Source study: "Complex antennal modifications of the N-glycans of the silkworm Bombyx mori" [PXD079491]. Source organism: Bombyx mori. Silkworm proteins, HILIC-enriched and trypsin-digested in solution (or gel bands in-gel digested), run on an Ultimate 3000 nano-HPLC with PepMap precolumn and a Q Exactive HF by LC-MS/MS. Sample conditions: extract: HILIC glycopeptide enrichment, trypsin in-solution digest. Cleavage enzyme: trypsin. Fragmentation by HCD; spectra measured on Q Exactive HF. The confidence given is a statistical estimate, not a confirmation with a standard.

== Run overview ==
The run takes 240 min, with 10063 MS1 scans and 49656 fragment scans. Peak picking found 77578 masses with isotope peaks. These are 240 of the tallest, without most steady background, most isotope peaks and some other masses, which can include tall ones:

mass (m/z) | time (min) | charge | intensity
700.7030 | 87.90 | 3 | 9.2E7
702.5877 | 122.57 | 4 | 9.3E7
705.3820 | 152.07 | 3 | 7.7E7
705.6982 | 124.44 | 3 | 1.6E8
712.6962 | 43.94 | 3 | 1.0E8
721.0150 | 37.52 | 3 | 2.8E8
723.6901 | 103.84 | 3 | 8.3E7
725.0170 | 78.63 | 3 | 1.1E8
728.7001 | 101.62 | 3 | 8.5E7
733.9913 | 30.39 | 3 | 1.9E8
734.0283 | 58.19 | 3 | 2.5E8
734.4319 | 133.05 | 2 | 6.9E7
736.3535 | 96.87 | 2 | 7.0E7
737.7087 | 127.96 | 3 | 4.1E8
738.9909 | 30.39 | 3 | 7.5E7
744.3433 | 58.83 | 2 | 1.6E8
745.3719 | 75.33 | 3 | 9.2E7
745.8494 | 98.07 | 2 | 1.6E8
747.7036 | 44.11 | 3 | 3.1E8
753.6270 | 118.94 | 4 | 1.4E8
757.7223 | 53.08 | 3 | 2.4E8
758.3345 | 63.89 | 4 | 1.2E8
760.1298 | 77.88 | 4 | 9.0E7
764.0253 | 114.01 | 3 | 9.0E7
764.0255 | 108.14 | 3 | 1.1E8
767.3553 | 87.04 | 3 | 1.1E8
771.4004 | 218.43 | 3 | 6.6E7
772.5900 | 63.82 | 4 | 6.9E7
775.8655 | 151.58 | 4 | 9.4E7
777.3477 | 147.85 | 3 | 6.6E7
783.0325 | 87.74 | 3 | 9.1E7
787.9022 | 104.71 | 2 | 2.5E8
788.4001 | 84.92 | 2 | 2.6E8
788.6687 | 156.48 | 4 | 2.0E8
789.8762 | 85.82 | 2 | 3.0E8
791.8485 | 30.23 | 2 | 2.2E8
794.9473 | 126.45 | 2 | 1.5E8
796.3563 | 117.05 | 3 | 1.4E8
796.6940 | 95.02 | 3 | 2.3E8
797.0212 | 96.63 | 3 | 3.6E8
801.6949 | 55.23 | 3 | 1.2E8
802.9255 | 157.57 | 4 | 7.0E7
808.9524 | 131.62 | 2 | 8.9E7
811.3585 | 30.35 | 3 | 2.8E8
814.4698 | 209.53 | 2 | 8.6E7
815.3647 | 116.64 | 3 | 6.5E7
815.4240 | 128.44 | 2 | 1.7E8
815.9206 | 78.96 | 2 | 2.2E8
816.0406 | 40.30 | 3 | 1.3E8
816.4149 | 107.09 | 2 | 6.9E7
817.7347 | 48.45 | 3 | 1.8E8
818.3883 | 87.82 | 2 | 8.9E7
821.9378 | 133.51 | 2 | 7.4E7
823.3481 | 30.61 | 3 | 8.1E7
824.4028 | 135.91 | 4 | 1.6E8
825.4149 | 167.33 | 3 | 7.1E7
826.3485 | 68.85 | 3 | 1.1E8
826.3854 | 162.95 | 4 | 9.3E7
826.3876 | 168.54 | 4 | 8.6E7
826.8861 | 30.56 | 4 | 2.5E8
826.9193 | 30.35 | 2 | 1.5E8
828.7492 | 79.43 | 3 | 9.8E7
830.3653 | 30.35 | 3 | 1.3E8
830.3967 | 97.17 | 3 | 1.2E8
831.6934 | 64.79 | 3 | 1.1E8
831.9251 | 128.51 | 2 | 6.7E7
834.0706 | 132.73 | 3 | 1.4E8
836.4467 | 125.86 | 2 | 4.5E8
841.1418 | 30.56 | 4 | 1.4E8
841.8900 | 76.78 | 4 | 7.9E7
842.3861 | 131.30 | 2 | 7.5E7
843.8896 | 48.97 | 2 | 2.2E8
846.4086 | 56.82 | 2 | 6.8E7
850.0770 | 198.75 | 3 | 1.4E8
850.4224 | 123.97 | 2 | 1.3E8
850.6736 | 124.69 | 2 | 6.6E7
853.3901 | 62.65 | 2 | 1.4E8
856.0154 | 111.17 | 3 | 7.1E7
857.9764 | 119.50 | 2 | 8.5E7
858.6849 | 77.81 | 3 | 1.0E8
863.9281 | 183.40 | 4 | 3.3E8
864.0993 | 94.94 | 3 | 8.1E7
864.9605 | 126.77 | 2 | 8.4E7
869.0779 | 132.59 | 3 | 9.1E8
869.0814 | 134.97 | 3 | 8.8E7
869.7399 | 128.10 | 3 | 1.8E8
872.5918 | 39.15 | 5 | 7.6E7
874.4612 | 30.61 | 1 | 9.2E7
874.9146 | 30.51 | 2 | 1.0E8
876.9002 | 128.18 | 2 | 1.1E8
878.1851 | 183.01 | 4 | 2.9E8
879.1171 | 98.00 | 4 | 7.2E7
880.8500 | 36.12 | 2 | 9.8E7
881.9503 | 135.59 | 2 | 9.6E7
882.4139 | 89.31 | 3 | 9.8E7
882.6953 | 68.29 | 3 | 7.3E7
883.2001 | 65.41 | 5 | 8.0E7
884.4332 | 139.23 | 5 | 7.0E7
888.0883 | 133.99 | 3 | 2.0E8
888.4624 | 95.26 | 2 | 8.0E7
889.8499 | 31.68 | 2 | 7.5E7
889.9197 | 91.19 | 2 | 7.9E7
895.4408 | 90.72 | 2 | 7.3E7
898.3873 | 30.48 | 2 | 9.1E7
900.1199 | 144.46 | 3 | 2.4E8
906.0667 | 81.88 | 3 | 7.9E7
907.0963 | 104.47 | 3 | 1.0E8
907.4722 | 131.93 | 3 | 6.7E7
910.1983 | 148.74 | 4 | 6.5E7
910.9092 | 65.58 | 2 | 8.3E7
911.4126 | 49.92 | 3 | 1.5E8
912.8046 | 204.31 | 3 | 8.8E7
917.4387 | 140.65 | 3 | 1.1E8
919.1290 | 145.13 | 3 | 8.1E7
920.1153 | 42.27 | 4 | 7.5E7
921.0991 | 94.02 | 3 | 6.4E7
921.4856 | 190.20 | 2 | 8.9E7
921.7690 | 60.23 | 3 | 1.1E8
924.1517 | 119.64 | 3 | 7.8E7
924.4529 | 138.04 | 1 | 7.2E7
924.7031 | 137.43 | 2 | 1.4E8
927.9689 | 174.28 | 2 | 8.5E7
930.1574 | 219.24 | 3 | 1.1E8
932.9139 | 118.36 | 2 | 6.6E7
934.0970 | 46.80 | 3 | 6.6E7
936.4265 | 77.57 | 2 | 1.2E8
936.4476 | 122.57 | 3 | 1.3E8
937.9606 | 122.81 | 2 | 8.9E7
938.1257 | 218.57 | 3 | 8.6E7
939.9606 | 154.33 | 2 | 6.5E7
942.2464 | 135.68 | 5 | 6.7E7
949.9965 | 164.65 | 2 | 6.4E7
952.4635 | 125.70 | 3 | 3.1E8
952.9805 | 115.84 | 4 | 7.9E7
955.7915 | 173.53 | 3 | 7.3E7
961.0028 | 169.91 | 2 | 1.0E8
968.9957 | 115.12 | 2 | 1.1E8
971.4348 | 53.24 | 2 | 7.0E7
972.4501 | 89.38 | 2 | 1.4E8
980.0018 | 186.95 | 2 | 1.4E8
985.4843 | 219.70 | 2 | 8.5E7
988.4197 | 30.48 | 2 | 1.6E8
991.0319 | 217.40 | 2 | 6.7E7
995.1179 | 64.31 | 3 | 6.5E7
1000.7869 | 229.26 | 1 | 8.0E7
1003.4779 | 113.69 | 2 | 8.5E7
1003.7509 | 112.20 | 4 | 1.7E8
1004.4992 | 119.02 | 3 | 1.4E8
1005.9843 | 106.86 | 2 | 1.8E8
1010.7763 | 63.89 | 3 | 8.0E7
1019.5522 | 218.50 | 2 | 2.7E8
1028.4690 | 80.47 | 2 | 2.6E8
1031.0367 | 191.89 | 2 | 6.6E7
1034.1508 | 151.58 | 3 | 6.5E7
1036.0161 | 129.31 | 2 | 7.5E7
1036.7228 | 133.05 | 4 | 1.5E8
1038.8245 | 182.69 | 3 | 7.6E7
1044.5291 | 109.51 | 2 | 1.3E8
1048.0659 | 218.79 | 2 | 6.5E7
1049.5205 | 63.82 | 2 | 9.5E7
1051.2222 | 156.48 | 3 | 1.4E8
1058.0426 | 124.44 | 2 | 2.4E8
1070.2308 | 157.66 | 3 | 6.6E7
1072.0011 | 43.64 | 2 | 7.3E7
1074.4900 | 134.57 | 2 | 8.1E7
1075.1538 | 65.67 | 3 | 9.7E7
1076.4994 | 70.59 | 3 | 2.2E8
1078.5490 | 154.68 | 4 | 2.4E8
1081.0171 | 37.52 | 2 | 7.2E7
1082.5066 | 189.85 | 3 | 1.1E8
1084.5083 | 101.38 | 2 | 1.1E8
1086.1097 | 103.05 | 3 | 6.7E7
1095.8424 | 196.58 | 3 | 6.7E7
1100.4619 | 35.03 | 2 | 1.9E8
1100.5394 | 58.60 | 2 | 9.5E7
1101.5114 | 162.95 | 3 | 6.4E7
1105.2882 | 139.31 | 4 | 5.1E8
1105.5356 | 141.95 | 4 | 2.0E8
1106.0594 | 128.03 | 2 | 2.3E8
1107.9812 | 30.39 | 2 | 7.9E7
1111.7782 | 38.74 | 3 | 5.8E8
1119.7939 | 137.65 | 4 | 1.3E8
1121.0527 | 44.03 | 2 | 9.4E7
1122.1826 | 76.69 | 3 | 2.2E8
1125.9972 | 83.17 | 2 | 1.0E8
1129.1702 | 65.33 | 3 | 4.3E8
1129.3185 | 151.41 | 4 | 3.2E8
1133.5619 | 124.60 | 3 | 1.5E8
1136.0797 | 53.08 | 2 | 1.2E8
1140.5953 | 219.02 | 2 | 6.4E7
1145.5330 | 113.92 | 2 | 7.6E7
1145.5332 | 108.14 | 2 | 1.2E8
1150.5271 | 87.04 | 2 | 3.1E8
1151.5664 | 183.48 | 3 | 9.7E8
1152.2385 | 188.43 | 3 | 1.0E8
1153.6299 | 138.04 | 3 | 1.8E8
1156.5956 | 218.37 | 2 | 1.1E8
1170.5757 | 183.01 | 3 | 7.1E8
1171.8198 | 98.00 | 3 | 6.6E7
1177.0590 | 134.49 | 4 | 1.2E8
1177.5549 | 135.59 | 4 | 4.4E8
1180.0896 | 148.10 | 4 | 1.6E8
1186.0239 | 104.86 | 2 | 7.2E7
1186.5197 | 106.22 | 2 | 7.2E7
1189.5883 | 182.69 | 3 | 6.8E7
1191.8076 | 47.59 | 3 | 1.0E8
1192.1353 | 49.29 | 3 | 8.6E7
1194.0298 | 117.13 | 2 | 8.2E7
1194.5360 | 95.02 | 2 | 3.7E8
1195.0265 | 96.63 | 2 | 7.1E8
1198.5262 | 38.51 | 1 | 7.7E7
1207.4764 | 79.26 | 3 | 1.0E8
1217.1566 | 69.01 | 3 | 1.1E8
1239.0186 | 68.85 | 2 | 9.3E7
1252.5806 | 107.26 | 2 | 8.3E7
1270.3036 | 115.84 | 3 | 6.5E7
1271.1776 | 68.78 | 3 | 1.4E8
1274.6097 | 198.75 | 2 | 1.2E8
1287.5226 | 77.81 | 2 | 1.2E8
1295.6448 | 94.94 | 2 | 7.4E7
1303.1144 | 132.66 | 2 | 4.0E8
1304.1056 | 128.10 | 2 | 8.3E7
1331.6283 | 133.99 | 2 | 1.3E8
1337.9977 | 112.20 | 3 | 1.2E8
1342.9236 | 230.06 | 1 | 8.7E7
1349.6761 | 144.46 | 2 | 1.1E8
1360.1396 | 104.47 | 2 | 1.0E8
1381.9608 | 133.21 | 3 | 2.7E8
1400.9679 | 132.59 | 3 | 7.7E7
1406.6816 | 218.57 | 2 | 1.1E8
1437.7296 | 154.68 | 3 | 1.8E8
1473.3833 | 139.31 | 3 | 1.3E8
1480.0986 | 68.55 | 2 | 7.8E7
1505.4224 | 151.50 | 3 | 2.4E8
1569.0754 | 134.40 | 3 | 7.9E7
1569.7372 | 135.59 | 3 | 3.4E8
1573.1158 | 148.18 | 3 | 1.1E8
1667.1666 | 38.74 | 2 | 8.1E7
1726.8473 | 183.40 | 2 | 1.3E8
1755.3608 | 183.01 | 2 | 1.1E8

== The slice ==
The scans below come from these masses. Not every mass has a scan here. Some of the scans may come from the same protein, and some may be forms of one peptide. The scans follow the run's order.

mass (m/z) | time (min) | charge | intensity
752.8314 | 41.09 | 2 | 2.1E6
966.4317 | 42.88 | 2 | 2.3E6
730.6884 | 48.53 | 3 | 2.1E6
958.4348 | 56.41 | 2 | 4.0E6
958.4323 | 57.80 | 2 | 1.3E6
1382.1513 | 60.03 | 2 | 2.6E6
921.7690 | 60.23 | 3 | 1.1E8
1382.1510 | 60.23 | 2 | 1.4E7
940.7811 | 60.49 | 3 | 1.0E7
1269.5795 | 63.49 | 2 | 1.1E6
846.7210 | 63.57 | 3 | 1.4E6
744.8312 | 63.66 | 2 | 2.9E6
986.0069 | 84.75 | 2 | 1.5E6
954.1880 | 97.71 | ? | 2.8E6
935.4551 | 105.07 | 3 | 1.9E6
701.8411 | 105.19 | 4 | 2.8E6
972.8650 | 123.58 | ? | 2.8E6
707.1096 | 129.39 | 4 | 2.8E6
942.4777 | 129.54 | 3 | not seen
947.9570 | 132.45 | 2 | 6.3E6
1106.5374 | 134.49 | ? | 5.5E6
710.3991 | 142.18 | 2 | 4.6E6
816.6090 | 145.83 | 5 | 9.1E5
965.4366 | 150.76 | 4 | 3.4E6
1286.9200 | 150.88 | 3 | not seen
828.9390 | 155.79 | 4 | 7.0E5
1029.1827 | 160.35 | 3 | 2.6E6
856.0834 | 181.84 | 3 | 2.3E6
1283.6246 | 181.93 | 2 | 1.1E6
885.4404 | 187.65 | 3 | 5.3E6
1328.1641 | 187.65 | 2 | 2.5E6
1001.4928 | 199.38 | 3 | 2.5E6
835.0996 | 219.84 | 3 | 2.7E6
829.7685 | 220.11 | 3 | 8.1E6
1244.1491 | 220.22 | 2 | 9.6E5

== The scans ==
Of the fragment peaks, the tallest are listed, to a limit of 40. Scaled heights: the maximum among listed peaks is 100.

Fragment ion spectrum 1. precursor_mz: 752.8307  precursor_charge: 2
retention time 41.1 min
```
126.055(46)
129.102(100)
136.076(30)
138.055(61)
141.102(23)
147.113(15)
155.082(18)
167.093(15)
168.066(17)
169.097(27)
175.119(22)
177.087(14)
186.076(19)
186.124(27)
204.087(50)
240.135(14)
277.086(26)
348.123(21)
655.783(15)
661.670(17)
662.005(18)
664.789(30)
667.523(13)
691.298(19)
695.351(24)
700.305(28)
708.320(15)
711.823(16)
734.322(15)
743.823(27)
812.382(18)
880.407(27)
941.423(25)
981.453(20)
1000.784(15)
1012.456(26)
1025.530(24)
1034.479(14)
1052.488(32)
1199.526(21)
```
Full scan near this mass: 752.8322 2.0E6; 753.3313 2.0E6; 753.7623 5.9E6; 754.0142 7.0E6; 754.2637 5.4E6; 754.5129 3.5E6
Candidate: GKYTEETATAM[Oxidation]EAS
Probability correct: 0.99
Protein: Ribosomal protein L26 (RpL26, Q5UAR3)
Fragment matches:
177.087,y2
186.124,b2
708.320,b6
880.407,b8
981.453,b9
1052.488,b10
1199.526,b11
664.789,b12 2+
700.305,b13 2+
169.097,b2-NH3
691.298,b6-NH3
1034.479,b10-H2O
655.783,b12-H2O 2+
743.823,precursor-H2O 2+
348.123,int. AM[Oxidation]E
136.076,imm Y

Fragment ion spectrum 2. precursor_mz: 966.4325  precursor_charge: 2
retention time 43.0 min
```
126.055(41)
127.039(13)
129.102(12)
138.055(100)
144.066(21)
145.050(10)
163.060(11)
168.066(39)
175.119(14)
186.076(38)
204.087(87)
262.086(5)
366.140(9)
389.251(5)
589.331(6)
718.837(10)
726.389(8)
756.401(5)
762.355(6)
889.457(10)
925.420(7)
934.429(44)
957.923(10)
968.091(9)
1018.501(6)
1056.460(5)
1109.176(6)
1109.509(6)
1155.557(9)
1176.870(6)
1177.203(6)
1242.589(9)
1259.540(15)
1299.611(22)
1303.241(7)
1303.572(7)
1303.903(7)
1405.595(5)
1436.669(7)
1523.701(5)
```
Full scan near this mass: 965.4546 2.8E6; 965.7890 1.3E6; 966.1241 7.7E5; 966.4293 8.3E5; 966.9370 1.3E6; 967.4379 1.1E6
Candidate: M[Oxidation]NFSHGSHEYHAETIR
Probability correct: 0.99
Protein: Pyruvate kinase (A0A8R1WK82)
Fragment matches:
175.119,y1
389.251,y3
589.331,y5
726.389,y6
889.457,y7
1018.501,y8
1155.557,y9
1242.589,y10
1299.611,y11
1436.669,y12
718.837,y12 2+
1523.701,y13
762.355,y13 2+
262.086,b2
934.429,precursor-CH4SO 2+
957.923,precursor-NH3 2+

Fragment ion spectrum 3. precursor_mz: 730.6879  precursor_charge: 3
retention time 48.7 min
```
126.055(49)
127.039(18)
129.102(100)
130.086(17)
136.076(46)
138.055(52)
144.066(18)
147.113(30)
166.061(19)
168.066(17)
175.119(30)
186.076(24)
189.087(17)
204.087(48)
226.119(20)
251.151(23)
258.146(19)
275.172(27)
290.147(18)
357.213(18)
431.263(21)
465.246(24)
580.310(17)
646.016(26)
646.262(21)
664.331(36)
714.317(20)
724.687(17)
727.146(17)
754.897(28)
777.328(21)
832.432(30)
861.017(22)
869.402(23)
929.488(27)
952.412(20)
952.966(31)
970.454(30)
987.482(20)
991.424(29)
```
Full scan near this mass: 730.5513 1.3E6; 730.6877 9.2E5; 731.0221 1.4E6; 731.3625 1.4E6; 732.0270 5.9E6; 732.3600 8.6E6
Candidate: IHDSRPVSEATQTYETNNK
Probability correct: 0.60
Protein: FAD-binding PCMH-type domain-containing protein (A0A8R2AKQ4), if the peptide is right
Fragment matches:
147.113,y1
869.402,y7
970.454,y17 2+
251.151,b2
129.102,y1-H2O
130.086,y1-NH3
724.687,precursor-H2O 3+
136.076,imm Y

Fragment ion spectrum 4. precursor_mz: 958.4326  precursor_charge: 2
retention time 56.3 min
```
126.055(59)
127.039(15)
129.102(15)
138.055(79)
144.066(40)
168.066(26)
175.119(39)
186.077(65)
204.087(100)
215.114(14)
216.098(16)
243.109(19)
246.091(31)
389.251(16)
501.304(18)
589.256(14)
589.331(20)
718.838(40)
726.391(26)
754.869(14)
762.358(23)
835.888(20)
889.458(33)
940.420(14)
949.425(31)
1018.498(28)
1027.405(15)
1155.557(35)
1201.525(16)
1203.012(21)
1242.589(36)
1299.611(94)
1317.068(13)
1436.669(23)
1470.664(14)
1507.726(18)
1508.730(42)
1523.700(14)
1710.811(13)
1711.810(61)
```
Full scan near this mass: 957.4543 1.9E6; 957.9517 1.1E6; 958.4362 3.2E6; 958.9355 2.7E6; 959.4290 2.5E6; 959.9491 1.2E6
Against scan 2, this peptide measures about 16.00 Da lighter. Recurring here: that scan's y8, y9, y10, y11, y12, y12 2+, y13 and y13 2+. Moved by the same mass: that scan's b2 to 246.091.
Candidate: MNFSHGSHEYHAETIR
Probability correct: 0.99
Protein: Pyruvate kinase (A0A8R1WK82)
Fragment matches:
175.119,y1
389.251,y3
589.331,y5
726.391,y6
889.458,y7
1018.498,y8
1155.557,y9
1242.589,y10
1299.611,y11
1436.669,y12
718.838,y12 2+
1523.700,y13
762.358,y13 2+
835.888,y14 2+
246.091,b2
1027.405,b9
949.425,precursor-H2O 2+

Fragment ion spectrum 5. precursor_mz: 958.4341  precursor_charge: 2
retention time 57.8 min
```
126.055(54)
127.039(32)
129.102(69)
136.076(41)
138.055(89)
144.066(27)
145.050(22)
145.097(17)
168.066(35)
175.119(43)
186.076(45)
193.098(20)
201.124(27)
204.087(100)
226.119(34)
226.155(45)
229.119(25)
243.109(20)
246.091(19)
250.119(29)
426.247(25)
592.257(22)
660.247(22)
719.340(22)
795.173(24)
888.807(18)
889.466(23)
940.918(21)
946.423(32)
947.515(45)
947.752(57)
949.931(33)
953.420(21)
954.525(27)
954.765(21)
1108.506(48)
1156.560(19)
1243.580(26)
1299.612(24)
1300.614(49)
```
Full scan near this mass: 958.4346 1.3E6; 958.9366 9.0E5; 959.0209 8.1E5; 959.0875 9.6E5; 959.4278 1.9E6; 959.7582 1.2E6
Same precursor as scan 4, but 2 min later. The peaks in common include scan 4's b2, y1, y7 and y11.
Candidate: MNFSHGSHEYHAETIR
Probability correct: 0.90
Protein: Pyruvate kinase (A0A8R1WK82)
Fragment matches:
175.119,y1
889.466,y7
1299.612,y11
246.091,b2
949.931,precursor-NH3 2+
136.076,imm Y

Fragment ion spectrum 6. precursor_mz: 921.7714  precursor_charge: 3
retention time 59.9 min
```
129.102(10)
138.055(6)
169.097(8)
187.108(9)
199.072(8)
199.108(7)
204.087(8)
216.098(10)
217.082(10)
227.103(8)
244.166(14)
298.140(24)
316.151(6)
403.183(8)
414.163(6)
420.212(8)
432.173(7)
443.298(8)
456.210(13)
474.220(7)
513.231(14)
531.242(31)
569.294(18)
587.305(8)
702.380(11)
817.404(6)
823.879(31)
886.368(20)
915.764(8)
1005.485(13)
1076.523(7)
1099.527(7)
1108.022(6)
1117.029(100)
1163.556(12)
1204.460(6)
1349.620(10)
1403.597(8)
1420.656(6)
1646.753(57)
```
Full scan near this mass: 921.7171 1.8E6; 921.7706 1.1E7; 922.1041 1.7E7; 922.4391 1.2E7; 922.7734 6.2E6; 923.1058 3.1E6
Candidate: VSESQPTSTSIPEAGESASTDSGDAKPK
Probability correct: 0.99
Protein: UV excision repair protein RAD23 (100328606, D2CZY1)
Fragment matches:
244.166,y2
443.298,y4
702.380,y7
817.404,y8
1005.485,y10
1076.523,y11
1163.556,y12
1349.620,y14
1420.656,y15
1646.753,y17
823.879,y17 2+
1117.029,y23 2+
187.108,b2
316.151,b3
403.183,b4
531.242,b5
129.102,y1-H2O
1108.022,y23-H2O 2+
169.097,b2-H2O
298.140,b3-H2O
513.231,b5-H2O
1099.527,b11-H2O
915.764,precursor-H2O 3+
199.072,int. SE-H2O
199.108,int. PT
216.098,int. SQ
217.082,int. SE
227.103,int. PE
432.173,int. SESQ
474.220,int. PTSTS
587.305,int. PTSTSI

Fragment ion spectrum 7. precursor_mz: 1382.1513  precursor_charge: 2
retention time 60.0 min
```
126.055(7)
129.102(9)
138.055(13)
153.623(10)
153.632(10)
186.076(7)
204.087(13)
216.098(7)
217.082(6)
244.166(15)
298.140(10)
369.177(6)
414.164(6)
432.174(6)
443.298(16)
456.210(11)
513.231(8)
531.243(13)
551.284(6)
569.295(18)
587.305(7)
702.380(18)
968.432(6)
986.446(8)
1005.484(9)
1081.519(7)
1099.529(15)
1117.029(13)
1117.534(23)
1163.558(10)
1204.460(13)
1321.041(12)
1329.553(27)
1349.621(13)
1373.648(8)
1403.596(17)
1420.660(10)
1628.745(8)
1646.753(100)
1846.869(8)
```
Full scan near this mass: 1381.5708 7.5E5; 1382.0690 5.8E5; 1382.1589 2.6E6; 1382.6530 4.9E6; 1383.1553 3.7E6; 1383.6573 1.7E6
Same neutral mass as scan 6, at another charge and at about the same time. The peaks in common include that scan's y4, y7, y10, y12, y14, y15, y17 and y23 2+.
Candidate: VSESQPTSTSIPEAGESASTDSGDAKPK
Probability correct: 0.90
Protein: UV excision repair protein RAD23 (100328606, D2CZY1)
Fragment matches:
244.166,y2
443.298,y4
702.380,y7
1005.484,y10
1163.558,y12
1349.621,y14
1420.660,y15
1646.753,y17
1846.869,y19
1117.029,y23 2+
531.243,b5
1117.534,b11
129.102,y1-H2O
1628.745,y17-H2O
298.140,b3-H2O
513.231,b5-H2O
986.446,b10-H2O
1099.529,b11-H2O
216.098,int. SQ
217.082,int. SE
432.174,int. SESQ
587.305,int. PTSTSI

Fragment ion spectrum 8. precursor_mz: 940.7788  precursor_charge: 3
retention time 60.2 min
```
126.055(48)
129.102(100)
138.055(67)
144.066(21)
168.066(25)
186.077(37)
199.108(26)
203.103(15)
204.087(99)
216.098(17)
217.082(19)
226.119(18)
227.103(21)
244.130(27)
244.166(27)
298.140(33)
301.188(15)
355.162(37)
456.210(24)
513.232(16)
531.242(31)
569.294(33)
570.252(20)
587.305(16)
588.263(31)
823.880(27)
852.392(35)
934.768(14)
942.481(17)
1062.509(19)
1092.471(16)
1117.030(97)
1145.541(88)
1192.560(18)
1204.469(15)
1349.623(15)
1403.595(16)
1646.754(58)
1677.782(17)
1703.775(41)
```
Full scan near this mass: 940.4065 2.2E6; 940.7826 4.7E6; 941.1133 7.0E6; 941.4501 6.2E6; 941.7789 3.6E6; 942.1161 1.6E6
Candidate: [Carbamidomethyl]-VSESQPTSTSIPEAGESASTDSGDAKPK
Probability correct: 0.40
Protein: UV excision repair protein RAD23 (100328606, D2CZY1), if the peptide is right
Fragment matches:
244.166,y2
1349.623,y14
1646.754,y17
823.880,y17 2+
1117.030,y23 2+
244.130,b2
588.263,b5
1145.541,y12-H2O
226.119,b2-H2O
355.162,b3-H2O
570.252,b5-H2O
129.102,a1
934.768,precursor-H2O 3+
199.108,int. PT
216.098,int. SQ
217.082,int. SE
227.103,int. PE
298.140,int. PEA
587.305,int. PTSTSI

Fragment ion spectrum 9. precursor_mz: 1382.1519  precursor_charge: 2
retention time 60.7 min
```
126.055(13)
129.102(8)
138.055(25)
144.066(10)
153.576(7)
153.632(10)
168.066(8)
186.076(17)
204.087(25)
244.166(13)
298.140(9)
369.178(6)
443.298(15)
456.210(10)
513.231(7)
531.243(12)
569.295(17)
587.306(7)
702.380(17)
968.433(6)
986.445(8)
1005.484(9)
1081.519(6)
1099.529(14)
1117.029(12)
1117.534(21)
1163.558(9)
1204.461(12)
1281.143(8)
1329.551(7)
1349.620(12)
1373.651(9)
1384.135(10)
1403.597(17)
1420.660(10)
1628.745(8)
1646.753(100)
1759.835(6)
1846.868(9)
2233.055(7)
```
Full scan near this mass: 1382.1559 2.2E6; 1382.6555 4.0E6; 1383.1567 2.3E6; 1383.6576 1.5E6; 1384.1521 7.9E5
The same precursor as scan 7. The peaks in common include scan 7's y7, y10, y12, y14, y15, y17, y19 and y23 2+.
Candidate: VSESQPTSTSIPEAGESASTDSGDAKPK
Probability correct: 0.90
Protein: UV excision repair protein RAD23 (100328606, D2CZY1)
Fragment matches:
244.166,y2
443.298,y4
702.380,y7
1005.484,y10
1163.558,y12
1349.620,y14
1420.660,y15
1646.753,y17
1759.835,y18
1846.868,y19
2233.055,y23
1117.029,y23 2+
531.243,b5
1117.534,b11
129.102,y1-H2O
1628.745,y17-H2O
298.140,b3-H2O
513.231,b5-H2O
986.445,b10-H2O
1099.529,b11-H2O
587.306,int. PTSTSI

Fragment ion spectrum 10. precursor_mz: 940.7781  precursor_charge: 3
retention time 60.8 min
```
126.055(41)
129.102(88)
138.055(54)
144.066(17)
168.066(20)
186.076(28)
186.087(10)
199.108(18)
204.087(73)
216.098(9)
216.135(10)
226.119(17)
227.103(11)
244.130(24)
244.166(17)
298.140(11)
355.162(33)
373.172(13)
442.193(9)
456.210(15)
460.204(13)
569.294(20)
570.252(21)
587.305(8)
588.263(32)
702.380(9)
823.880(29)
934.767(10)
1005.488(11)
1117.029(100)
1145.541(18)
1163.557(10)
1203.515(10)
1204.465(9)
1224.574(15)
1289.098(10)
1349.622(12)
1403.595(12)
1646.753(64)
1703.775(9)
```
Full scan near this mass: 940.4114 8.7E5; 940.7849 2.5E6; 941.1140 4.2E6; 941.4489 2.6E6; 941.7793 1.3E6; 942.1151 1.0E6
Candidate: [Carbamidomethyl]-VSESQPTSTSIPEAGESASTDSGDAKPK
Probability correct: 0.40
Protein: UV excision repair protein RAD23 (100328606, D2CZY1), if the peptide is right
Fragment matches:
244.166,y2
702.380,y7
1005.488,y10
1163.557,y12
1349.622,y14
1646.753,y17
823.880,y17 2+
1117.029,y23 2+
1224.574,y25 2+
244.130,b2
373.172,b3
460.204,b4
588.263,b5
1145.541,y12-H2O
226.119,b2-H2O
355.162,b3-H2O
442.193,b4-H2O
570.252,b5-H2O
129.102,a1
216.135,a2
934.767,precursor-H2O 3+
199.108,int. PT
216.098,int. SQ
227.103,int. PE
298.140,int. PEA
587.305,int. PTSTSI

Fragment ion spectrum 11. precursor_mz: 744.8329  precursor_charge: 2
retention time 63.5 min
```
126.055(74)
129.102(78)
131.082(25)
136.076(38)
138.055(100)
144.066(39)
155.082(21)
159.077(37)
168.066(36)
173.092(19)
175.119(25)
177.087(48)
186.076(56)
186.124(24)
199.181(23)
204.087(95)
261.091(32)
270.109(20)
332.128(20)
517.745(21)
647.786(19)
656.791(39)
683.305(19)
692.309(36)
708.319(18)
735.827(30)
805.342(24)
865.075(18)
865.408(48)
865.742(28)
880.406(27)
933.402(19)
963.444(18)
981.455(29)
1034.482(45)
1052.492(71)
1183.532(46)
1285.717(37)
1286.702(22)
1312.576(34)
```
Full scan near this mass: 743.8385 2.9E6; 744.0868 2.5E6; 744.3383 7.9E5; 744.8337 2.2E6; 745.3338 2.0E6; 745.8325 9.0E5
Against scan 1, this peptide measures about 16.00 Da lighter. Recurring here: scan 1's b2, b6, b8, b9, b10 and y2. Moved by the same mass, divided by the ion's charge: scan 1's b11 to 1183.532, b12 2+ to 656.791, b13 2+ to 692.309.
Candidate: GKYTEETATAMEAS
Probability correct: 0.99
Protein: Ribosomal protein L26 (RpL26, Q5UAR3)
Fragment matches:
177.087,y2
186.124,b2
708.319,b6
880.406,b8
981.455,b9
1052.492,b10
1183.532,b11
1312.576,b12
656.791,b12 2+
692.309,b13 2+
159.077,y2-H2O
963.444,b9-H2O
1034.482,b10-H2O
517.745,b10-H2O 2+
647.786,b12-H2O 2+
683.305,b13-H2O 2+
735.827,precursor-H2O 2+
155.082,int. TA-H2O
173.092,int. TA
261.091,int. ME
332.128,int. AME
136.076,imm Y

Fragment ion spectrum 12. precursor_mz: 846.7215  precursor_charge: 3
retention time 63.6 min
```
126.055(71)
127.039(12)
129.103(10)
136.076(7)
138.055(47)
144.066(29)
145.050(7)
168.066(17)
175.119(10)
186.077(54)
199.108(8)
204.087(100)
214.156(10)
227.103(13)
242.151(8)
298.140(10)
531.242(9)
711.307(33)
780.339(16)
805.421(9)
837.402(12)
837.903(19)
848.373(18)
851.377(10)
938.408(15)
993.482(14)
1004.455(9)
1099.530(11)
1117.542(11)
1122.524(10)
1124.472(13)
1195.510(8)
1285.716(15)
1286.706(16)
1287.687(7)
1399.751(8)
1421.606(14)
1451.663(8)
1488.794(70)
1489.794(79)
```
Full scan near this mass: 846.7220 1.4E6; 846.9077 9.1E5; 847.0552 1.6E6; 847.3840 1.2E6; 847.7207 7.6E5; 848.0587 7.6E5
Against scan 7, the neutral mass is about 225.15 Da lighter. The peaks in common include scan 7's b5 and b11. Moved by the same mass: that scan's y10 to 780.339 (y8 here), y12 to 938.408 (y10 here), y14 to 1124.472 (y12 here), y15 to 1195.510 (y13 here), y17 to 1421.606 (y15 here).
Candidate: VSESQPTSTSIPEAGESASTDSGDAK
Probability correct: 0.90
Protein: UV excision repair protein RAD23 (100328606, D2CZY1)
Fragment matches:
780.339,y8
851.377,y9
938.408,y10
1124.472,y12
1195.510,y13
1421.606,y15
711.307,y15 2+
531.242,b5
1004.455,b10
1117.542,b11
129.103,y1-H2O
298.140,b3-H2O
1099.530,b11-H2O

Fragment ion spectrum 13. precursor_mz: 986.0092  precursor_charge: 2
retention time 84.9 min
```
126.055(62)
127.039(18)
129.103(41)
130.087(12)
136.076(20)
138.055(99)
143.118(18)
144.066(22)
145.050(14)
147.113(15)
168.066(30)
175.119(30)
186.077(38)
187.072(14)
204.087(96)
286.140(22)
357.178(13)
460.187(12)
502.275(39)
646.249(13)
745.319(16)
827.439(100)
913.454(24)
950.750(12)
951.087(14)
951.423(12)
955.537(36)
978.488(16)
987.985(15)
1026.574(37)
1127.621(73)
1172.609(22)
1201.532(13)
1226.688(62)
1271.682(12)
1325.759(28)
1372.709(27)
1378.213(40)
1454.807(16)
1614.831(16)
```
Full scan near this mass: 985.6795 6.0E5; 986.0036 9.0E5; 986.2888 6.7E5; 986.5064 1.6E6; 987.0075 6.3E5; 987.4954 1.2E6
Candidate: GEVAC[Carbamidomethyl]EVVTAKPLDQAQR
Probability correct: 0.99
Protein: Oligomycin sensitivity conferral protein (733114, Q1HPX2)
Fragment matches:
175.119,y1
502.275,y4
827.439,y7
955.537,y8
1026.574,y9
1127.621,y10
1226.688,y11
1325.759,y12
1454.807,y13
1614.831,y14
187.072,b2
286.140,b3
357.178,b4
646.249,b6
745.319,b7
460.187,int. EVAC[Carbamidomethyl]

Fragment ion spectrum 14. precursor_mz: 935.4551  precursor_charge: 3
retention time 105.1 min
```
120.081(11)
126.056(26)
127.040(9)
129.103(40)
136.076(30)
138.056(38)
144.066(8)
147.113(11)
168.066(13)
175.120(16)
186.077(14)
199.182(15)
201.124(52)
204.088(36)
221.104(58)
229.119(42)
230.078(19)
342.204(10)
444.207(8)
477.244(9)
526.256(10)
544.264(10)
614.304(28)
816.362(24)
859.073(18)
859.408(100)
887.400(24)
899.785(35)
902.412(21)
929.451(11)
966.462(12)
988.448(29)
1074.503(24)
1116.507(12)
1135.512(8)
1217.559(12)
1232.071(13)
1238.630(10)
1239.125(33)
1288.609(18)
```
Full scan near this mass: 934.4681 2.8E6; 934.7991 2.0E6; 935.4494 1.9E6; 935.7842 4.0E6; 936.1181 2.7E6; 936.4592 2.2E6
Candidate: DLIDSITDKPTATSETQTASDHSNTR
Probability correct: 0.99
Protein: Proteasome inhibitor PI31 subunit (101736771, A0A8R1WJR8)
Fragment matches:
175.120,y1
477.244,y4
614.304,y5
816.362,y7
887.400,y8
444.207,y8 2+
988.448,y9
1116.507,y10
1217.559,y11
902.412,y17 2+
966.462,y18 2+
1074.503,y20 2+
1232.071,y23 2+
1288.609,y24 2+
859.408,y24 3+
229.119,b2
342.204,b3
544.264,b5
526.256,b5-H2O
201.124,a2
929.451,precursor-H2O 3+

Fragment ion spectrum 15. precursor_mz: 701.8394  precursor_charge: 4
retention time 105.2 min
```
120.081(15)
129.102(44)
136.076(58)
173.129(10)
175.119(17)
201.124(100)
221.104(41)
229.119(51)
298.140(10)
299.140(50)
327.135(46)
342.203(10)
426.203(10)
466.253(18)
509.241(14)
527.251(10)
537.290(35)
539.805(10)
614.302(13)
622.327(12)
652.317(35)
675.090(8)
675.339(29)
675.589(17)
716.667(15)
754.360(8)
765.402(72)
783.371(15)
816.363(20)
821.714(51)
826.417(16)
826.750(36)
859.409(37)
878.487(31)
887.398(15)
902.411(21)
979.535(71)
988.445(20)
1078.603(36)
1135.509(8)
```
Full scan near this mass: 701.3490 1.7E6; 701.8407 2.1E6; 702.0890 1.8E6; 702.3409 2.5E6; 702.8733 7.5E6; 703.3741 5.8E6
Same neutral mass as scan 14, at another charge and at about the same time. The peaks in common include scan 14's b3, y1, y5, y7, y8, y9, y17 2+ and y24 3+.
Candidate: DLIDSITDKPTATSETQTASDHSNTR
Probability correct: 0.90
Protein: Proteasome inhibitor PI31 subunit (101736771, A0A8R1WJR8)
Fragment matches:
175.119,y1
614.302,y5
816.363,y7
887.398,y8
988.445,y9
902.411,y17 2+
716.667,y20 3+
754.360,y21 3+
783.371,y22 3+
821.714,y23 3+
859.409,y24 3+
229.119,b2
342.203,b3
299.140,y5-NH3 2+
201.124,a2

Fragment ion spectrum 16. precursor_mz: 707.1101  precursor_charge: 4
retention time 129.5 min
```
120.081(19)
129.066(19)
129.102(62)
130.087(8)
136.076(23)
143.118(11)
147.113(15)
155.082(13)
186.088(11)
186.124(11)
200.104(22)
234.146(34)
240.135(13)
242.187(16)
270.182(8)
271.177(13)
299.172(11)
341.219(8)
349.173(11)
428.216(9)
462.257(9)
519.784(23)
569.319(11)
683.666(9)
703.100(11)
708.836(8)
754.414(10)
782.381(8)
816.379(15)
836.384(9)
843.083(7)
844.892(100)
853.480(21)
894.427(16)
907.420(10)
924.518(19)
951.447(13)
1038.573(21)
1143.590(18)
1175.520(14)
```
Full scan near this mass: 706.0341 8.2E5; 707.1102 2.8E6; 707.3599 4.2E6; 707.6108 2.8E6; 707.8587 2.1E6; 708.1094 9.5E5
Candidate: AGAVEKPTVANVGSQLQHMC[Carbamidomethyl]GLDIDSK
Probability correct: 0.99
Protein: Pyruvate kinase (A0A8R1WK82)
Fragment matches:
147.113,y1
234.146,y2
349.173,y3
462.257,y4
907.420,y8
1175.520,y10
708.836,y12 2+
816.379,y14 2+
844.892,y15 2+
894.427,y16 2+
951.447,y17 2+
843.083,y23 3+
129.066,b2
200.104,b3
299.172,b4
428.216,b5
754.414,b8
853.480,b9
924.518,b10
519.784,b11 2+
569.319,b12 2+
129.102,y1-H2O
130.087,y1-NH3
836.384,y15-NH3 2+
271.177,a4
186.088,int. AN

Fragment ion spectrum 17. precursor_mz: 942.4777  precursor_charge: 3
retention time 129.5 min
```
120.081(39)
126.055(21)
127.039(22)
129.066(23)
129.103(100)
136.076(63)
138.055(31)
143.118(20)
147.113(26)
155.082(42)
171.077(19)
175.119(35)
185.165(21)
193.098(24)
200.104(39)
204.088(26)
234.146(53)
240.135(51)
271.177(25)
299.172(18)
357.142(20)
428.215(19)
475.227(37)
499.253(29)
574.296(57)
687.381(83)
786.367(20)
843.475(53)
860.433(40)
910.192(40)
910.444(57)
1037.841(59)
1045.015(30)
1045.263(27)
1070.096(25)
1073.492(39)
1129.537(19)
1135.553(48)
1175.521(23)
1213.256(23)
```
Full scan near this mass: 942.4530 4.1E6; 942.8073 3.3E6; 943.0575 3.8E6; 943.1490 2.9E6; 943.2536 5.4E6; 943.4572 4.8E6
Same neutral mass as scan 16, in a different charge state and at about the same time. Shared peaks include that scan's b2, b3, b4, b5, y1, y2 and y10.
Candidate: AGAVEKPTVANVGSQLQHMC[Carbamidomethyl]GLDIDSK
Probability correct: 0.90
Protein: Pyruvate kinase (A0A8R1WK82)
Fragment matches:
147.113,y1
234.146,y2
1175.521,y10
1135.553,y21 2+
129.066,b2
200.104,b3
299.172,b4
428.215,b5
129.103,y1-H2O
271.177,a4

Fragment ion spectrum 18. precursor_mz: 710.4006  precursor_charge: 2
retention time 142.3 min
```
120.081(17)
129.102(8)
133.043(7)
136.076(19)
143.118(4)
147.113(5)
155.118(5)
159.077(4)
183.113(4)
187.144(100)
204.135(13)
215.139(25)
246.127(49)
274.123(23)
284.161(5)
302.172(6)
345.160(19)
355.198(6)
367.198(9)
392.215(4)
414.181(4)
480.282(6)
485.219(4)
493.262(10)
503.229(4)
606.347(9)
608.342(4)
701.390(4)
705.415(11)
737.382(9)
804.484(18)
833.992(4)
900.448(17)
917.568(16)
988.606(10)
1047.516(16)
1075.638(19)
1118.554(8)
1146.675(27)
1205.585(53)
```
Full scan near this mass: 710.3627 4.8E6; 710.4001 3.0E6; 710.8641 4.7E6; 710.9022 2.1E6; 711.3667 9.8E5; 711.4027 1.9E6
Candidate: C[Carbamidomethyl]LASAIVVITTSGK
Probability correct: 0.99
Protein: Pyruvate kinase (A0A8R1WK82)
Fragment matches:
147.113,y1
204.135,y2
392.215,y4
493.262,y5
606.347,y6
705.415,y7
804.484,y8
917.568,y9
988.606,y10
1075.638,y11
1146.675,y12
274.123,b2
345.160,b3
503.229,b5
129.102,y1-H2O
414.181,b4-H2O
485.219,b5-H2O
133.043,a1
246.127,a2
701.390,precursor-H2O 2+
159.077,int. AS
Probable co-eluting peptide: TISAFYEQLYGK/2 at m/z 710.36, with b2 215.139, b3 302.172, y3 367.198, y4 480.282, y5 608.342, y6 737.382, y7 900.448, y8 1047.516, y9 1118.554, y10 1205.585

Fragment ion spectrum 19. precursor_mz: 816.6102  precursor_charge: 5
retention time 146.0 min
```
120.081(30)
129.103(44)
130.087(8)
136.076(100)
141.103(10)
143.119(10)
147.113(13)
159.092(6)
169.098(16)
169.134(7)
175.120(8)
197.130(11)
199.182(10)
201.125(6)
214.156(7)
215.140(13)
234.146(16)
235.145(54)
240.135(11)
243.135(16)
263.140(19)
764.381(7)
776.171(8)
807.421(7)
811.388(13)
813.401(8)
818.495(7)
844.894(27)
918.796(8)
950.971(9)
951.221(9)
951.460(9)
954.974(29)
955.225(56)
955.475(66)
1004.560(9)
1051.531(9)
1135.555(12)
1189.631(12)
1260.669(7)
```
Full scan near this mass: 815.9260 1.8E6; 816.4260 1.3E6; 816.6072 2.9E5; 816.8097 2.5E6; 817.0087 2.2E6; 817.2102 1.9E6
Compared with scan 16, this peptide measures about 1253.60 Da heavier. Recurring here: scan 16's y1, y2 and y15 2+.
Candidate: VYPTIHDGEIEAGAVEKPTVANVGSQLQHMC[Carbamidomethyl]GLDIDSK
Probability correct: 0.60
Protein: Pyruvate kinase (A0A8R1WK82), if the peptide is right
Fragment matches:
147.113,y1
234.146,y2
844.894,y15 2+
1135.555,y21 2+
918.796,y26 3+
263.140,b2
129.103,y1-H2O
130.087,y1-NH3
235.145,a2
136.076,imm Y

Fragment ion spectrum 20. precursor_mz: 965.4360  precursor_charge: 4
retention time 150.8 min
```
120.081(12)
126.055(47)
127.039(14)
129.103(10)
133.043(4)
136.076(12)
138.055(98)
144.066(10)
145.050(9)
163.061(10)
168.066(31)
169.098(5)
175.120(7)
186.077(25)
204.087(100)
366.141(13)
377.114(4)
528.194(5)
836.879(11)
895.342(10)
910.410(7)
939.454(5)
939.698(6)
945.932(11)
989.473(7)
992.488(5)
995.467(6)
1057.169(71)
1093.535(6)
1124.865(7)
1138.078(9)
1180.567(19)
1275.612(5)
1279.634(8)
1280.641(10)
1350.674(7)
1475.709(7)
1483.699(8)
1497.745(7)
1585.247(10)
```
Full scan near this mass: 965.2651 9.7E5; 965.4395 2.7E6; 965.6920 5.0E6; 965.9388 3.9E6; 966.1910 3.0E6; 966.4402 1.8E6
Candidate: C[Carbamidomethyl]DTAYFHPLISTHEFAVSTC[Carbamidomethyl]LLNN[Glycan:HexNAc2Hex3]R
Probability correct: 0.90
Protein: Yellow-fa (693000, Q2HZG5)
Fragment matches:
175.120,y1
377.114,b3
895.342,b7
836.879,b14 2+
910.410,b15 2+
945.932,b16 2+
995.467,b17 2+
133.043,a1
138.055,HexNAc fragment oxonium
144.066,HexNAc fragment oxonium
168.066,HexNAc-2H2O oxonium
186.077,HexNAc-H2O oxonium
204.087,HexNAc oxonium
366.141,HexHexNAc oxonium
528.194,Hex2HexNAc oxonium
989.473,Y0 3+
1057.169,Y1 3+
1124.865,Y2 3+
1483.699,Y0 2+
1585.247,Y1 2+
120.081,imm F
136.076,imm Y

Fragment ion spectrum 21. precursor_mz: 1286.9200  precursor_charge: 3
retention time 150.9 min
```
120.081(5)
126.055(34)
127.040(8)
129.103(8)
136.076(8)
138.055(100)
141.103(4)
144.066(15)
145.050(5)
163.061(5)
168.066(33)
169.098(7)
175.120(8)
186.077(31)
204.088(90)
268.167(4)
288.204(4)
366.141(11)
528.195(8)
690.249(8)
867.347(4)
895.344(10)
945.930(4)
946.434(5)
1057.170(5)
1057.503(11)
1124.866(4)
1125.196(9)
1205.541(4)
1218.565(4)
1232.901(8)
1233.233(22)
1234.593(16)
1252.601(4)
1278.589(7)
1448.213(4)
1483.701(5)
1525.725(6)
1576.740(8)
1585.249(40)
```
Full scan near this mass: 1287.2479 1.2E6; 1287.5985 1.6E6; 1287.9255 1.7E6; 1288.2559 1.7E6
Candidate: no confident match

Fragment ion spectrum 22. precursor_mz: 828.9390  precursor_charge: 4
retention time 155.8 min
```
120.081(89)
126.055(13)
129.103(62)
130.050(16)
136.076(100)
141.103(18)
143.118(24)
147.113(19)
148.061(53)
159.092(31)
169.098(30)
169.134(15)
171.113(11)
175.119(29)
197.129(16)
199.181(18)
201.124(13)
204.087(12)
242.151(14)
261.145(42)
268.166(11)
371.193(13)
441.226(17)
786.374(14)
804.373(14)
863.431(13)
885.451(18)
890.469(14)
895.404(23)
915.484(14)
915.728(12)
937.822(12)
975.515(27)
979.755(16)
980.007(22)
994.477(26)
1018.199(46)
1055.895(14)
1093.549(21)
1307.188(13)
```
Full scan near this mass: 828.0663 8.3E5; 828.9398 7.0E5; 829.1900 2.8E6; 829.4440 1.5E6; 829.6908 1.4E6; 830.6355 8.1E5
Candidate: GFVHPGDNAVVVTGWKQGSGFTNTVRVIQLE
Probability correct: 0.90
Protein: Pyruvate kinase (A0A8R1WK82)
Fragment matches:
148.061,y1
261.145,y2
441.226,b4
895.404,b9
994.477,b10
1093.549,b11
937.822,b27 3+
975.515,b28 3+
1018.199,b29 3+
1055.895,b30 3+
130.050,y1-H2O
371.193,y3-H2O
143.118,int. AV-CO
171.113,int. AV
201.124,int. VT
242.151,int. IQ
120.081,imm F
159.092,imm W

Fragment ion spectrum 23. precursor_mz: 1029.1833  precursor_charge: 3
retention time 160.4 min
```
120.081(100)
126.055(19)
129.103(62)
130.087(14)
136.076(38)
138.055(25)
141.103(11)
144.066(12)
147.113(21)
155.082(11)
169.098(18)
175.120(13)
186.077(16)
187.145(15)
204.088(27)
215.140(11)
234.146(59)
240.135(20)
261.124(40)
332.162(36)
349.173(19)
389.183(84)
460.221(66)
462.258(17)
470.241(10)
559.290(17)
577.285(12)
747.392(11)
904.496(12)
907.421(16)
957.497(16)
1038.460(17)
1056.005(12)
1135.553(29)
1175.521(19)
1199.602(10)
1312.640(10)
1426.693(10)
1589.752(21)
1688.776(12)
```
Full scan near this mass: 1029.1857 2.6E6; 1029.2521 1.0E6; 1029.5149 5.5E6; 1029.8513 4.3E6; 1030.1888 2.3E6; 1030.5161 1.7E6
Against scan 16, the neutral mass is about 260.12 Da heavier. Shared peaks include that scan's y1, y2, y3, y4, y8 and y10. Shifted by that mass: that scan's b2 to 389.183 (b4 here), b3 to 460.221 (b5 here), b4 to 559.290 (b6 here).
Candidate: [Acetyl]-AFAGAVEKPTVANVGSQLQHMC[Carbamidomethyl]GLDIDSK
Probability correct: 0.99
Protein: a variant or close relative of Pyruvate kinase (A0A8R1WK82)
Fragment matches:
147.113,y1
234.146,y2
349.173,y3
462.258,y4
577.285,y5
747.392,y7
907.421,y8
1038.460,y9
1175.521,y10
1688.776,y15
1135.553,y21 2+
1199.602,y22 2+
261.124,b2
332.162,b3
389.183,b4
460.221,b5
559.290,b6
1312.640,b25 2+
1426.693,b27 2+
129.103,y1-H2O
130.087,y1-NH3
120.081,imm F

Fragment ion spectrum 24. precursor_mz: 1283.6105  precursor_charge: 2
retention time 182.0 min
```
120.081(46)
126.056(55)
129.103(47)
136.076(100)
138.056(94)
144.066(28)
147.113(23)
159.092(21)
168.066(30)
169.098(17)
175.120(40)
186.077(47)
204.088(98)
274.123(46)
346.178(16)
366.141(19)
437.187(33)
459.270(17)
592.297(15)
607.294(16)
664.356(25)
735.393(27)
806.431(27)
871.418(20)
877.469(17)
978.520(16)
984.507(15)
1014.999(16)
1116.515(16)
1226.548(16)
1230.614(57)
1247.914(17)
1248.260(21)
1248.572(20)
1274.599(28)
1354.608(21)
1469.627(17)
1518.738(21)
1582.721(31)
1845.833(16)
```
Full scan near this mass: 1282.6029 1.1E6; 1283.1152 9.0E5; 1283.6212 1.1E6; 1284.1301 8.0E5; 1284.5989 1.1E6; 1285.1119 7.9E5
Candidate: AEISDVANAILDGADC[Carbamidomethyl]VM[Oxidation]LSGETAK
Probability correct: 0.90
Protein: Pyruvate kinase (A0A8R1WK82)
Fragment matches:
147.113,y1
592.297,y6
1226.548,y11
1354.608,y13
1469.627,y14
1582.721,y15
871.418,b9
984.507,b10
129.103,y1-H2O
1274.599,precursor-H2O 2+

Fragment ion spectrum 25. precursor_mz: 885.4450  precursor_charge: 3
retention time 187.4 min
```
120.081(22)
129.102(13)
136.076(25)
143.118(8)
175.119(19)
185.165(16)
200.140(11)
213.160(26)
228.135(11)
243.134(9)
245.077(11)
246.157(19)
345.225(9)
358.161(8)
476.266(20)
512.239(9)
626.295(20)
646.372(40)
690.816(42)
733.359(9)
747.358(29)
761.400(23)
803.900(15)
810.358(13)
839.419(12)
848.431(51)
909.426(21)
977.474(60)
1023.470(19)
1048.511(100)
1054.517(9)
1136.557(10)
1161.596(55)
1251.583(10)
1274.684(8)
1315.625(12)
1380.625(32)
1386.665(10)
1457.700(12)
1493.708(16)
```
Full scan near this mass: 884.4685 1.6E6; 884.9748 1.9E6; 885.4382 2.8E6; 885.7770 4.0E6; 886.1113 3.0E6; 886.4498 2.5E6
Candidate: IENHQGMVNLDEIIAESDGIMVAR
Probability correct: 0.99
Protein: Pyruvate kinase (A0A8R1WK82)
Fragment matches:
175.119,y1
246.157,y2
345.225,y3
476.266,y4
646.372,y6
761.400,y7
848.431,y8
977.474,y9
1048.511,y10
1161.596,y11
1274.684,y12
243.134,b2
810.358,b7
909.426,b8
1023.470,b9
512.239,b9 2+
1136.557,b10
1251.583,b11
626.295,b11 2+
1380.625,b12
690.816,b12 2+
1493.708,b13
747.358,b13 2+
803.900,b14 2+
839.419,b15 2+
200.140,int. NL-CO
228.135,int. NL
245.077,int. DE
358.161,int. LDE

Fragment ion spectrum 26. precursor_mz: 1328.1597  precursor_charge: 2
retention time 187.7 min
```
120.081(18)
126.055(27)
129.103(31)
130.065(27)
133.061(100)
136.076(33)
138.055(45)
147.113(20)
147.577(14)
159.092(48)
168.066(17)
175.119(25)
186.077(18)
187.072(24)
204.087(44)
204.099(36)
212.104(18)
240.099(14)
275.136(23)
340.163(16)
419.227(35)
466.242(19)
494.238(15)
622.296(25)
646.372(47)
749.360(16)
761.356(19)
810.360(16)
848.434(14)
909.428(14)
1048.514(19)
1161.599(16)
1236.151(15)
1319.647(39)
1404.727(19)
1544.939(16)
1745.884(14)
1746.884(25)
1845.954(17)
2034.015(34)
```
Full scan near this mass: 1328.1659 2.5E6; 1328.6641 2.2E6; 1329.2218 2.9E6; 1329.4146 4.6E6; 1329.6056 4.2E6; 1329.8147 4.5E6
Candidate: IENHQGMVNLDEIIAESDGIMVAR at M+1
Probability correct: 0.65
Also possible: IENHQGMVN[Deamidated]LDEIIAESDGIMVAR, probability 0.25
Protein: Pyruvate kinase (A0A8R1WK82)
Fragment matches, assuming the first:
175.119,y1
646.372,y6
848.434,y8
1048.514,y10
1161.599,y11
1745.884,y16
494.238,b4
622.296,b5
810.360,b7
909.428,b8
466.242,a4
1746.884,y16 M+1

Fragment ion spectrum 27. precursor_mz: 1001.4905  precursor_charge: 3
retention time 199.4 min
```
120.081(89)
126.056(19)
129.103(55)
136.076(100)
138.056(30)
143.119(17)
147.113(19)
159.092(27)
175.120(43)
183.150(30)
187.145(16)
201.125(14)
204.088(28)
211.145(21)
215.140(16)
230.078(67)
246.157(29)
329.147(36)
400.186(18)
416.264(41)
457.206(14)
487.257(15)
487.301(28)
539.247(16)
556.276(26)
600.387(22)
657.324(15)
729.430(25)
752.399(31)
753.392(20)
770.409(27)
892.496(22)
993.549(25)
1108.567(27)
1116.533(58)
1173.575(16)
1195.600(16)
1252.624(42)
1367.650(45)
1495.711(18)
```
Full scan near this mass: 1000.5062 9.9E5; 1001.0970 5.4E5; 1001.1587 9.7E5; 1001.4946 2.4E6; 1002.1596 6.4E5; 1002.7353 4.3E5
Candidate: DNVAGVTLPIFESYQDGSDTYELAGLAR at M+1
Probability correct: 0.99
Protein: Vacuolar ATP synthase subunit D (692984, Q2F5J5)
Fragment matches:
175.120,y1
246.157,y2
416.264,y4
487.301,y5
600.387,y6
729.430,y7
892.496,y8
993.549,y9
1108.567,y10
1195.600,y11
1252.624,y12
1367.650,y13
1495.711,y14
1116.533,y20 2+
230.078,b2
329.147,b3
400.186,b4
457.206,b5
556.276,b6
657.324,b7
770.409,b8
539.247,b6-NH3
752.399,b8-H2O
183.150,int. LP-CO
187.145,int. TL-CO
201.125,int. VT
211.145,int. LP
215.140,int. TL
487.257,int. PIFE
120.081,imm F
136.076,imm Y

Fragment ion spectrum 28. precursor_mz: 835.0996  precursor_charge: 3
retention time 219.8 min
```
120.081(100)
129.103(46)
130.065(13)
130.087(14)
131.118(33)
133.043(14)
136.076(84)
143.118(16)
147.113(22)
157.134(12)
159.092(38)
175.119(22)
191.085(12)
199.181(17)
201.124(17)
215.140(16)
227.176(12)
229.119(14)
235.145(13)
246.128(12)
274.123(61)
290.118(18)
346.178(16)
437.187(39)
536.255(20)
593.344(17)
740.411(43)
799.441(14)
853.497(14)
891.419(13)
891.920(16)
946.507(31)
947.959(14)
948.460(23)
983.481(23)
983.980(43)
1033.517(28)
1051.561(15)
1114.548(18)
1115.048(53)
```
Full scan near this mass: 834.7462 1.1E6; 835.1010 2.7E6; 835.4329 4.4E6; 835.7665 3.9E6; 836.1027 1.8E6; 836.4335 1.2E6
Candidate: DKSDLLFGVEQGVDM[Oxidation]IFASFIR
Probability correct: 0.60
Protein: Pyruvate kinase (A0A8R1WK82), if the peptide is right
Fragment matches:
175.119,y1
593.344,y5
740.411,y6
853.497,y7
1051.561,y9-CH4SO
120.081,imm F

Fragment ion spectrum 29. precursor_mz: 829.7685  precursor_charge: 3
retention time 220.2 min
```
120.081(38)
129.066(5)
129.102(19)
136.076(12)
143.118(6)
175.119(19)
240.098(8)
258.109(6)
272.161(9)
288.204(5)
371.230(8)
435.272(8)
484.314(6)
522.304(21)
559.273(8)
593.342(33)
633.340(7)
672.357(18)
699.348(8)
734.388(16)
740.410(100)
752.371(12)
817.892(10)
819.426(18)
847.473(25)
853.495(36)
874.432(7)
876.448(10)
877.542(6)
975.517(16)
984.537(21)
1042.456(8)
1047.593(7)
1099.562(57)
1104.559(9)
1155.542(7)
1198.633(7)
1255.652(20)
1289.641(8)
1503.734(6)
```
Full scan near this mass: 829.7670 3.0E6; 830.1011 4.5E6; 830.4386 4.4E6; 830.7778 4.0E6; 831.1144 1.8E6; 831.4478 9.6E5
Candidate: DKSDLLFGVEQGVDMIFASFIR
Probability correct: 0.98
Protein: Pyruvate kinase (A0A8R1WK82)
Fragment matches:
175.119,y1
288.204,y2
435.272,y3
522.304,y4
593.342,y5
740.410,y6
853.495,y7
984.537,y8
1099.562,y9
1198.633,y10
1255.652,y11
559.273,b5
672.357,b6
819.426,b7
876.448,b8
975.517,b9
1104.559,b10
1289.641,b12
1503.734,b14
752.371,b14 2+
817.892,b15 2+
874.432,b16 2+
240.098,int. EQ-H2O
258.109,int. EQ
120.081,imm F

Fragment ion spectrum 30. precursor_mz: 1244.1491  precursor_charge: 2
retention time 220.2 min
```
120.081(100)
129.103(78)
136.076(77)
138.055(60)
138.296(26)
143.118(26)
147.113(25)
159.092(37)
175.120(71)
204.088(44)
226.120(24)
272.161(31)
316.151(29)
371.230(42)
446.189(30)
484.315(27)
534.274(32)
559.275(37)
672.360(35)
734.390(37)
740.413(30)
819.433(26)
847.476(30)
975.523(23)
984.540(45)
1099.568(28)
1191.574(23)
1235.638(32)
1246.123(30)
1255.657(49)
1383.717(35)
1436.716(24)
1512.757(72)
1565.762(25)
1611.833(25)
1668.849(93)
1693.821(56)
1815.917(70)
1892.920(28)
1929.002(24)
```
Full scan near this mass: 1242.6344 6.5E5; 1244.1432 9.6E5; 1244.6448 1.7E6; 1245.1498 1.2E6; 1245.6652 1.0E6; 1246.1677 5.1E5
Same neutral mass as scan 29, at another charge and at about the same time. The peaks in common include that scan's b6, b7, b9, y1, y6, y8, y9 and y11.
Candidate: DKSDLLFGVEQGVDMIFASFIR
Probability correct: 0.98
Protein: Pyruvate kinase (A0A8R1WK82)
Fragment matches:
175.120,y1
740.413,y6
984.540,y8
1099.568,y9
1255.657,y11
1383.717,y12
1512.757,y13
1611.833,y14
1668.849,y15
1815.917,y16
1929.002,y17
446.189,b4
559.275,b5
672.360,b6
819.433,b7
975.523,b9
226.120,b2-H2O
316.151,int. SDL
120.081,imm F

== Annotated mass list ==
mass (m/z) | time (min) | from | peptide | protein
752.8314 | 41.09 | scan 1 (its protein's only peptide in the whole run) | GKYTEETATAM[Oxidation]EAS | RpL26 (rests on one peptide)
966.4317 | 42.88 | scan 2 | M[Oxidation]NFSHGSHEYHAETIR | Pyruvate kinase (A0A8R1WK82)
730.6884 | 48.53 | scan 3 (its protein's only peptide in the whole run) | IHDSRPVSEATQTYETNNK (uncertain) | FAD-binding PCMH-type domain-containing protein (A0A8R2AKQ4), if the peptide is right (rests on one peptide)
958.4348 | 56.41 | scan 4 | MNFSHGSHEYHAETIR | Pyruvate kinase (A0A8R1WK82)
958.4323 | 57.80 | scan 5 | MNFSHGSHEYHAETIR | Pyruvate kinase (A0A8R1WK82)
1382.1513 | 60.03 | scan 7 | VSESQPTSTSIPEAGESASTDSGDAKPK | UV excision repair protein RAD23 (D2CZY1)
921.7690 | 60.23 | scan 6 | VSESQPTSTSIPEAGESASTDSGDAKPK | UV excision repair protein RAD23 (D2CZY1)
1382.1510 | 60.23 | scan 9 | VSESQPTSTSIPEAGESASTDSGDAKPK | UV excision repair protein RAD23 (D2CZY1)
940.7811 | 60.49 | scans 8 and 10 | [Carbamidomethyl]-VSESQPTSTSIPEAGESASTDSGDAKPK (only a guess) | UV excision repair protein RAD23 (D2CZY1), if the peptide is right
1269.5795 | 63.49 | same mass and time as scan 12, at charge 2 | VSESQPTSTSIPEAGESASTDSGDAK | UV excision repair protein RAD23 (D2CZY1)
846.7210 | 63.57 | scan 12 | VSESQPTSTSIPEAGESASTDSGDAK | UV excision repair protein RAD23 (D2CZY1)
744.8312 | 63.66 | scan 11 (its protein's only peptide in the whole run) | GKYTEETATAMEAS | RpL26 (rests on one peptide)
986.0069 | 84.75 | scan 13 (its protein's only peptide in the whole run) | GEVAC[Carbamidomethyl]EVVTAKPLDQAQR | Oligomycin sensitivity conferral protein (Q1HPX2) (rests on one peptide)
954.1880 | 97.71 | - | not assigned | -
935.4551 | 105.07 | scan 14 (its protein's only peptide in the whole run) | DLIDSITDKPTATSETQTASDHSNTR | Proteasome inhibitor PI31 subunit (A0A8R1WJR8) (rests on one peptide)
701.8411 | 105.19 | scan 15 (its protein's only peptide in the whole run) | DLIDSITDKPTATSETQTASDHSNTR | Proteasome inhibitor PI31 subunit (A0A8R1WJR8) (rests on one peptide)
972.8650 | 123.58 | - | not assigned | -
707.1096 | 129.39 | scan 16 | AGAVEKPTVANVGSQLQHMC[Carbamidomethyl]GLDIDSK | Pyruvate kinase (A0A8R1WK82)
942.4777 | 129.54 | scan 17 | AGAVEKPTVANVGSQLQHMC[Carbamidomethyl]GLDIDSK | Pyruvate kinase (A0A8R1WK82)
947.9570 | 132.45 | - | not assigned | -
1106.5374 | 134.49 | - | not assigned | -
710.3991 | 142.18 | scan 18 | C[Carbamidomethyl]LASAIVVITTSGK | Pyruvate kinase (A0A8R1WK82)
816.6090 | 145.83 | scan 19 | VYPTIHDGEIEAGAVEKPTVANVGSQLQHMC[Carbamidomethyl]GLDIDSK (uncertain) | Pyruvate kinase (A0A8R1WK82), if the peptide is right
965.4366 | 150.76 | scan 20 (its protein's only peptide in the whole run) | C[Carbamidomethyl]DTAYFHPLISTHEFAVSTC[Carbamidomethyl]LLNN[Glycan:HexNAc2Hex3]R | Yellow-fa (Q2HZG5) (rests on one peptide)
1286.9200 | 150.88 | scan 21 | not assigned | -
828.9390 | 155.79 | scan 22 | GFVHPGDNAVVVTGWKQGSGFTNTVRVIQLE | Pyruvate kinase (A0A8R1WK82)
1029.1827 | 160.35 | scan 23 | [Acetyl]-AFAGAVEKPTVANVGSQLQHMC[Carbamidomethyl]GLDIDSK | a variant or close relative of Pyruvate kinase (A0A8R1WK82)
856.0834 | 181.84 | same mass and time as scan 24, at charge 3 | AEISDVANAILDGADC[Carbamidomethyl]VM[Oxidation]LSGETAK | Pyruvate kinase (A0A8R1WK82)
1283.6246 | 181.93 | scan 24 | AEISDVANAILDGADC[Carbamidomethyl]VM[Oxidation]LSGETAK | Pyruvate kinase (A0A8R1WK82)
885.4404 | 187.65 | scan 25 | IENHQGMVNLDEIIAESDGIMVAR | Pyruvate kinase (A0A8R1WK82)
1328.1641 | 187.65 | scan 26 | IENHQGMVNLDEIIAESDGIMVAR at M+1 (uncertain) | Pyruvate kinase (A0A8R1WK82)
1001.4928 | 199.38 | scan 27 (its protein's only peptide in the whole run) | DNVAGVTLPIFESYQDGSDTYELAGLAR at M+1 | Vacuolar ATP synthase subunit D (Q2F5J5) (rests on one peptide)
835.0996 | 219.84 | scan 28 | DKSDLLFGVEQGVDM[Oxidation]IFASFIR (uncertain) | Pyruvate kinase (A0A8R1WK82), if the peptide is right
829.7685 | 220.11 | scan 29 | DKSDLLFGVEQGVDMIFASFIR | Pyruvate kinase (A0A8R1WK82)
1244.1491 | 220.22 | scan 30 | DKSDLLFGVEQGVDMIFASFIR | Pyruvate kinase (A0A8R1WK82)

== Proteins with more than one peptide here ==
- Scans 2, 4, 5, 16, 17, 18, 22, 23, 24, 25, 26, 29 and 30: 8 peptides of Pyruvate kinase (A0A8R1WK82) or of its close relatives. Scans 19 and 28 may belong here too.
- Scans 6, 7, 9 and 12: 2 peptides of UV excision repair protein RAD23 (100328606, D2CZY1). These scans cover residues 78-105 of its 324 residues. Scans 8 and 10 may belong here too.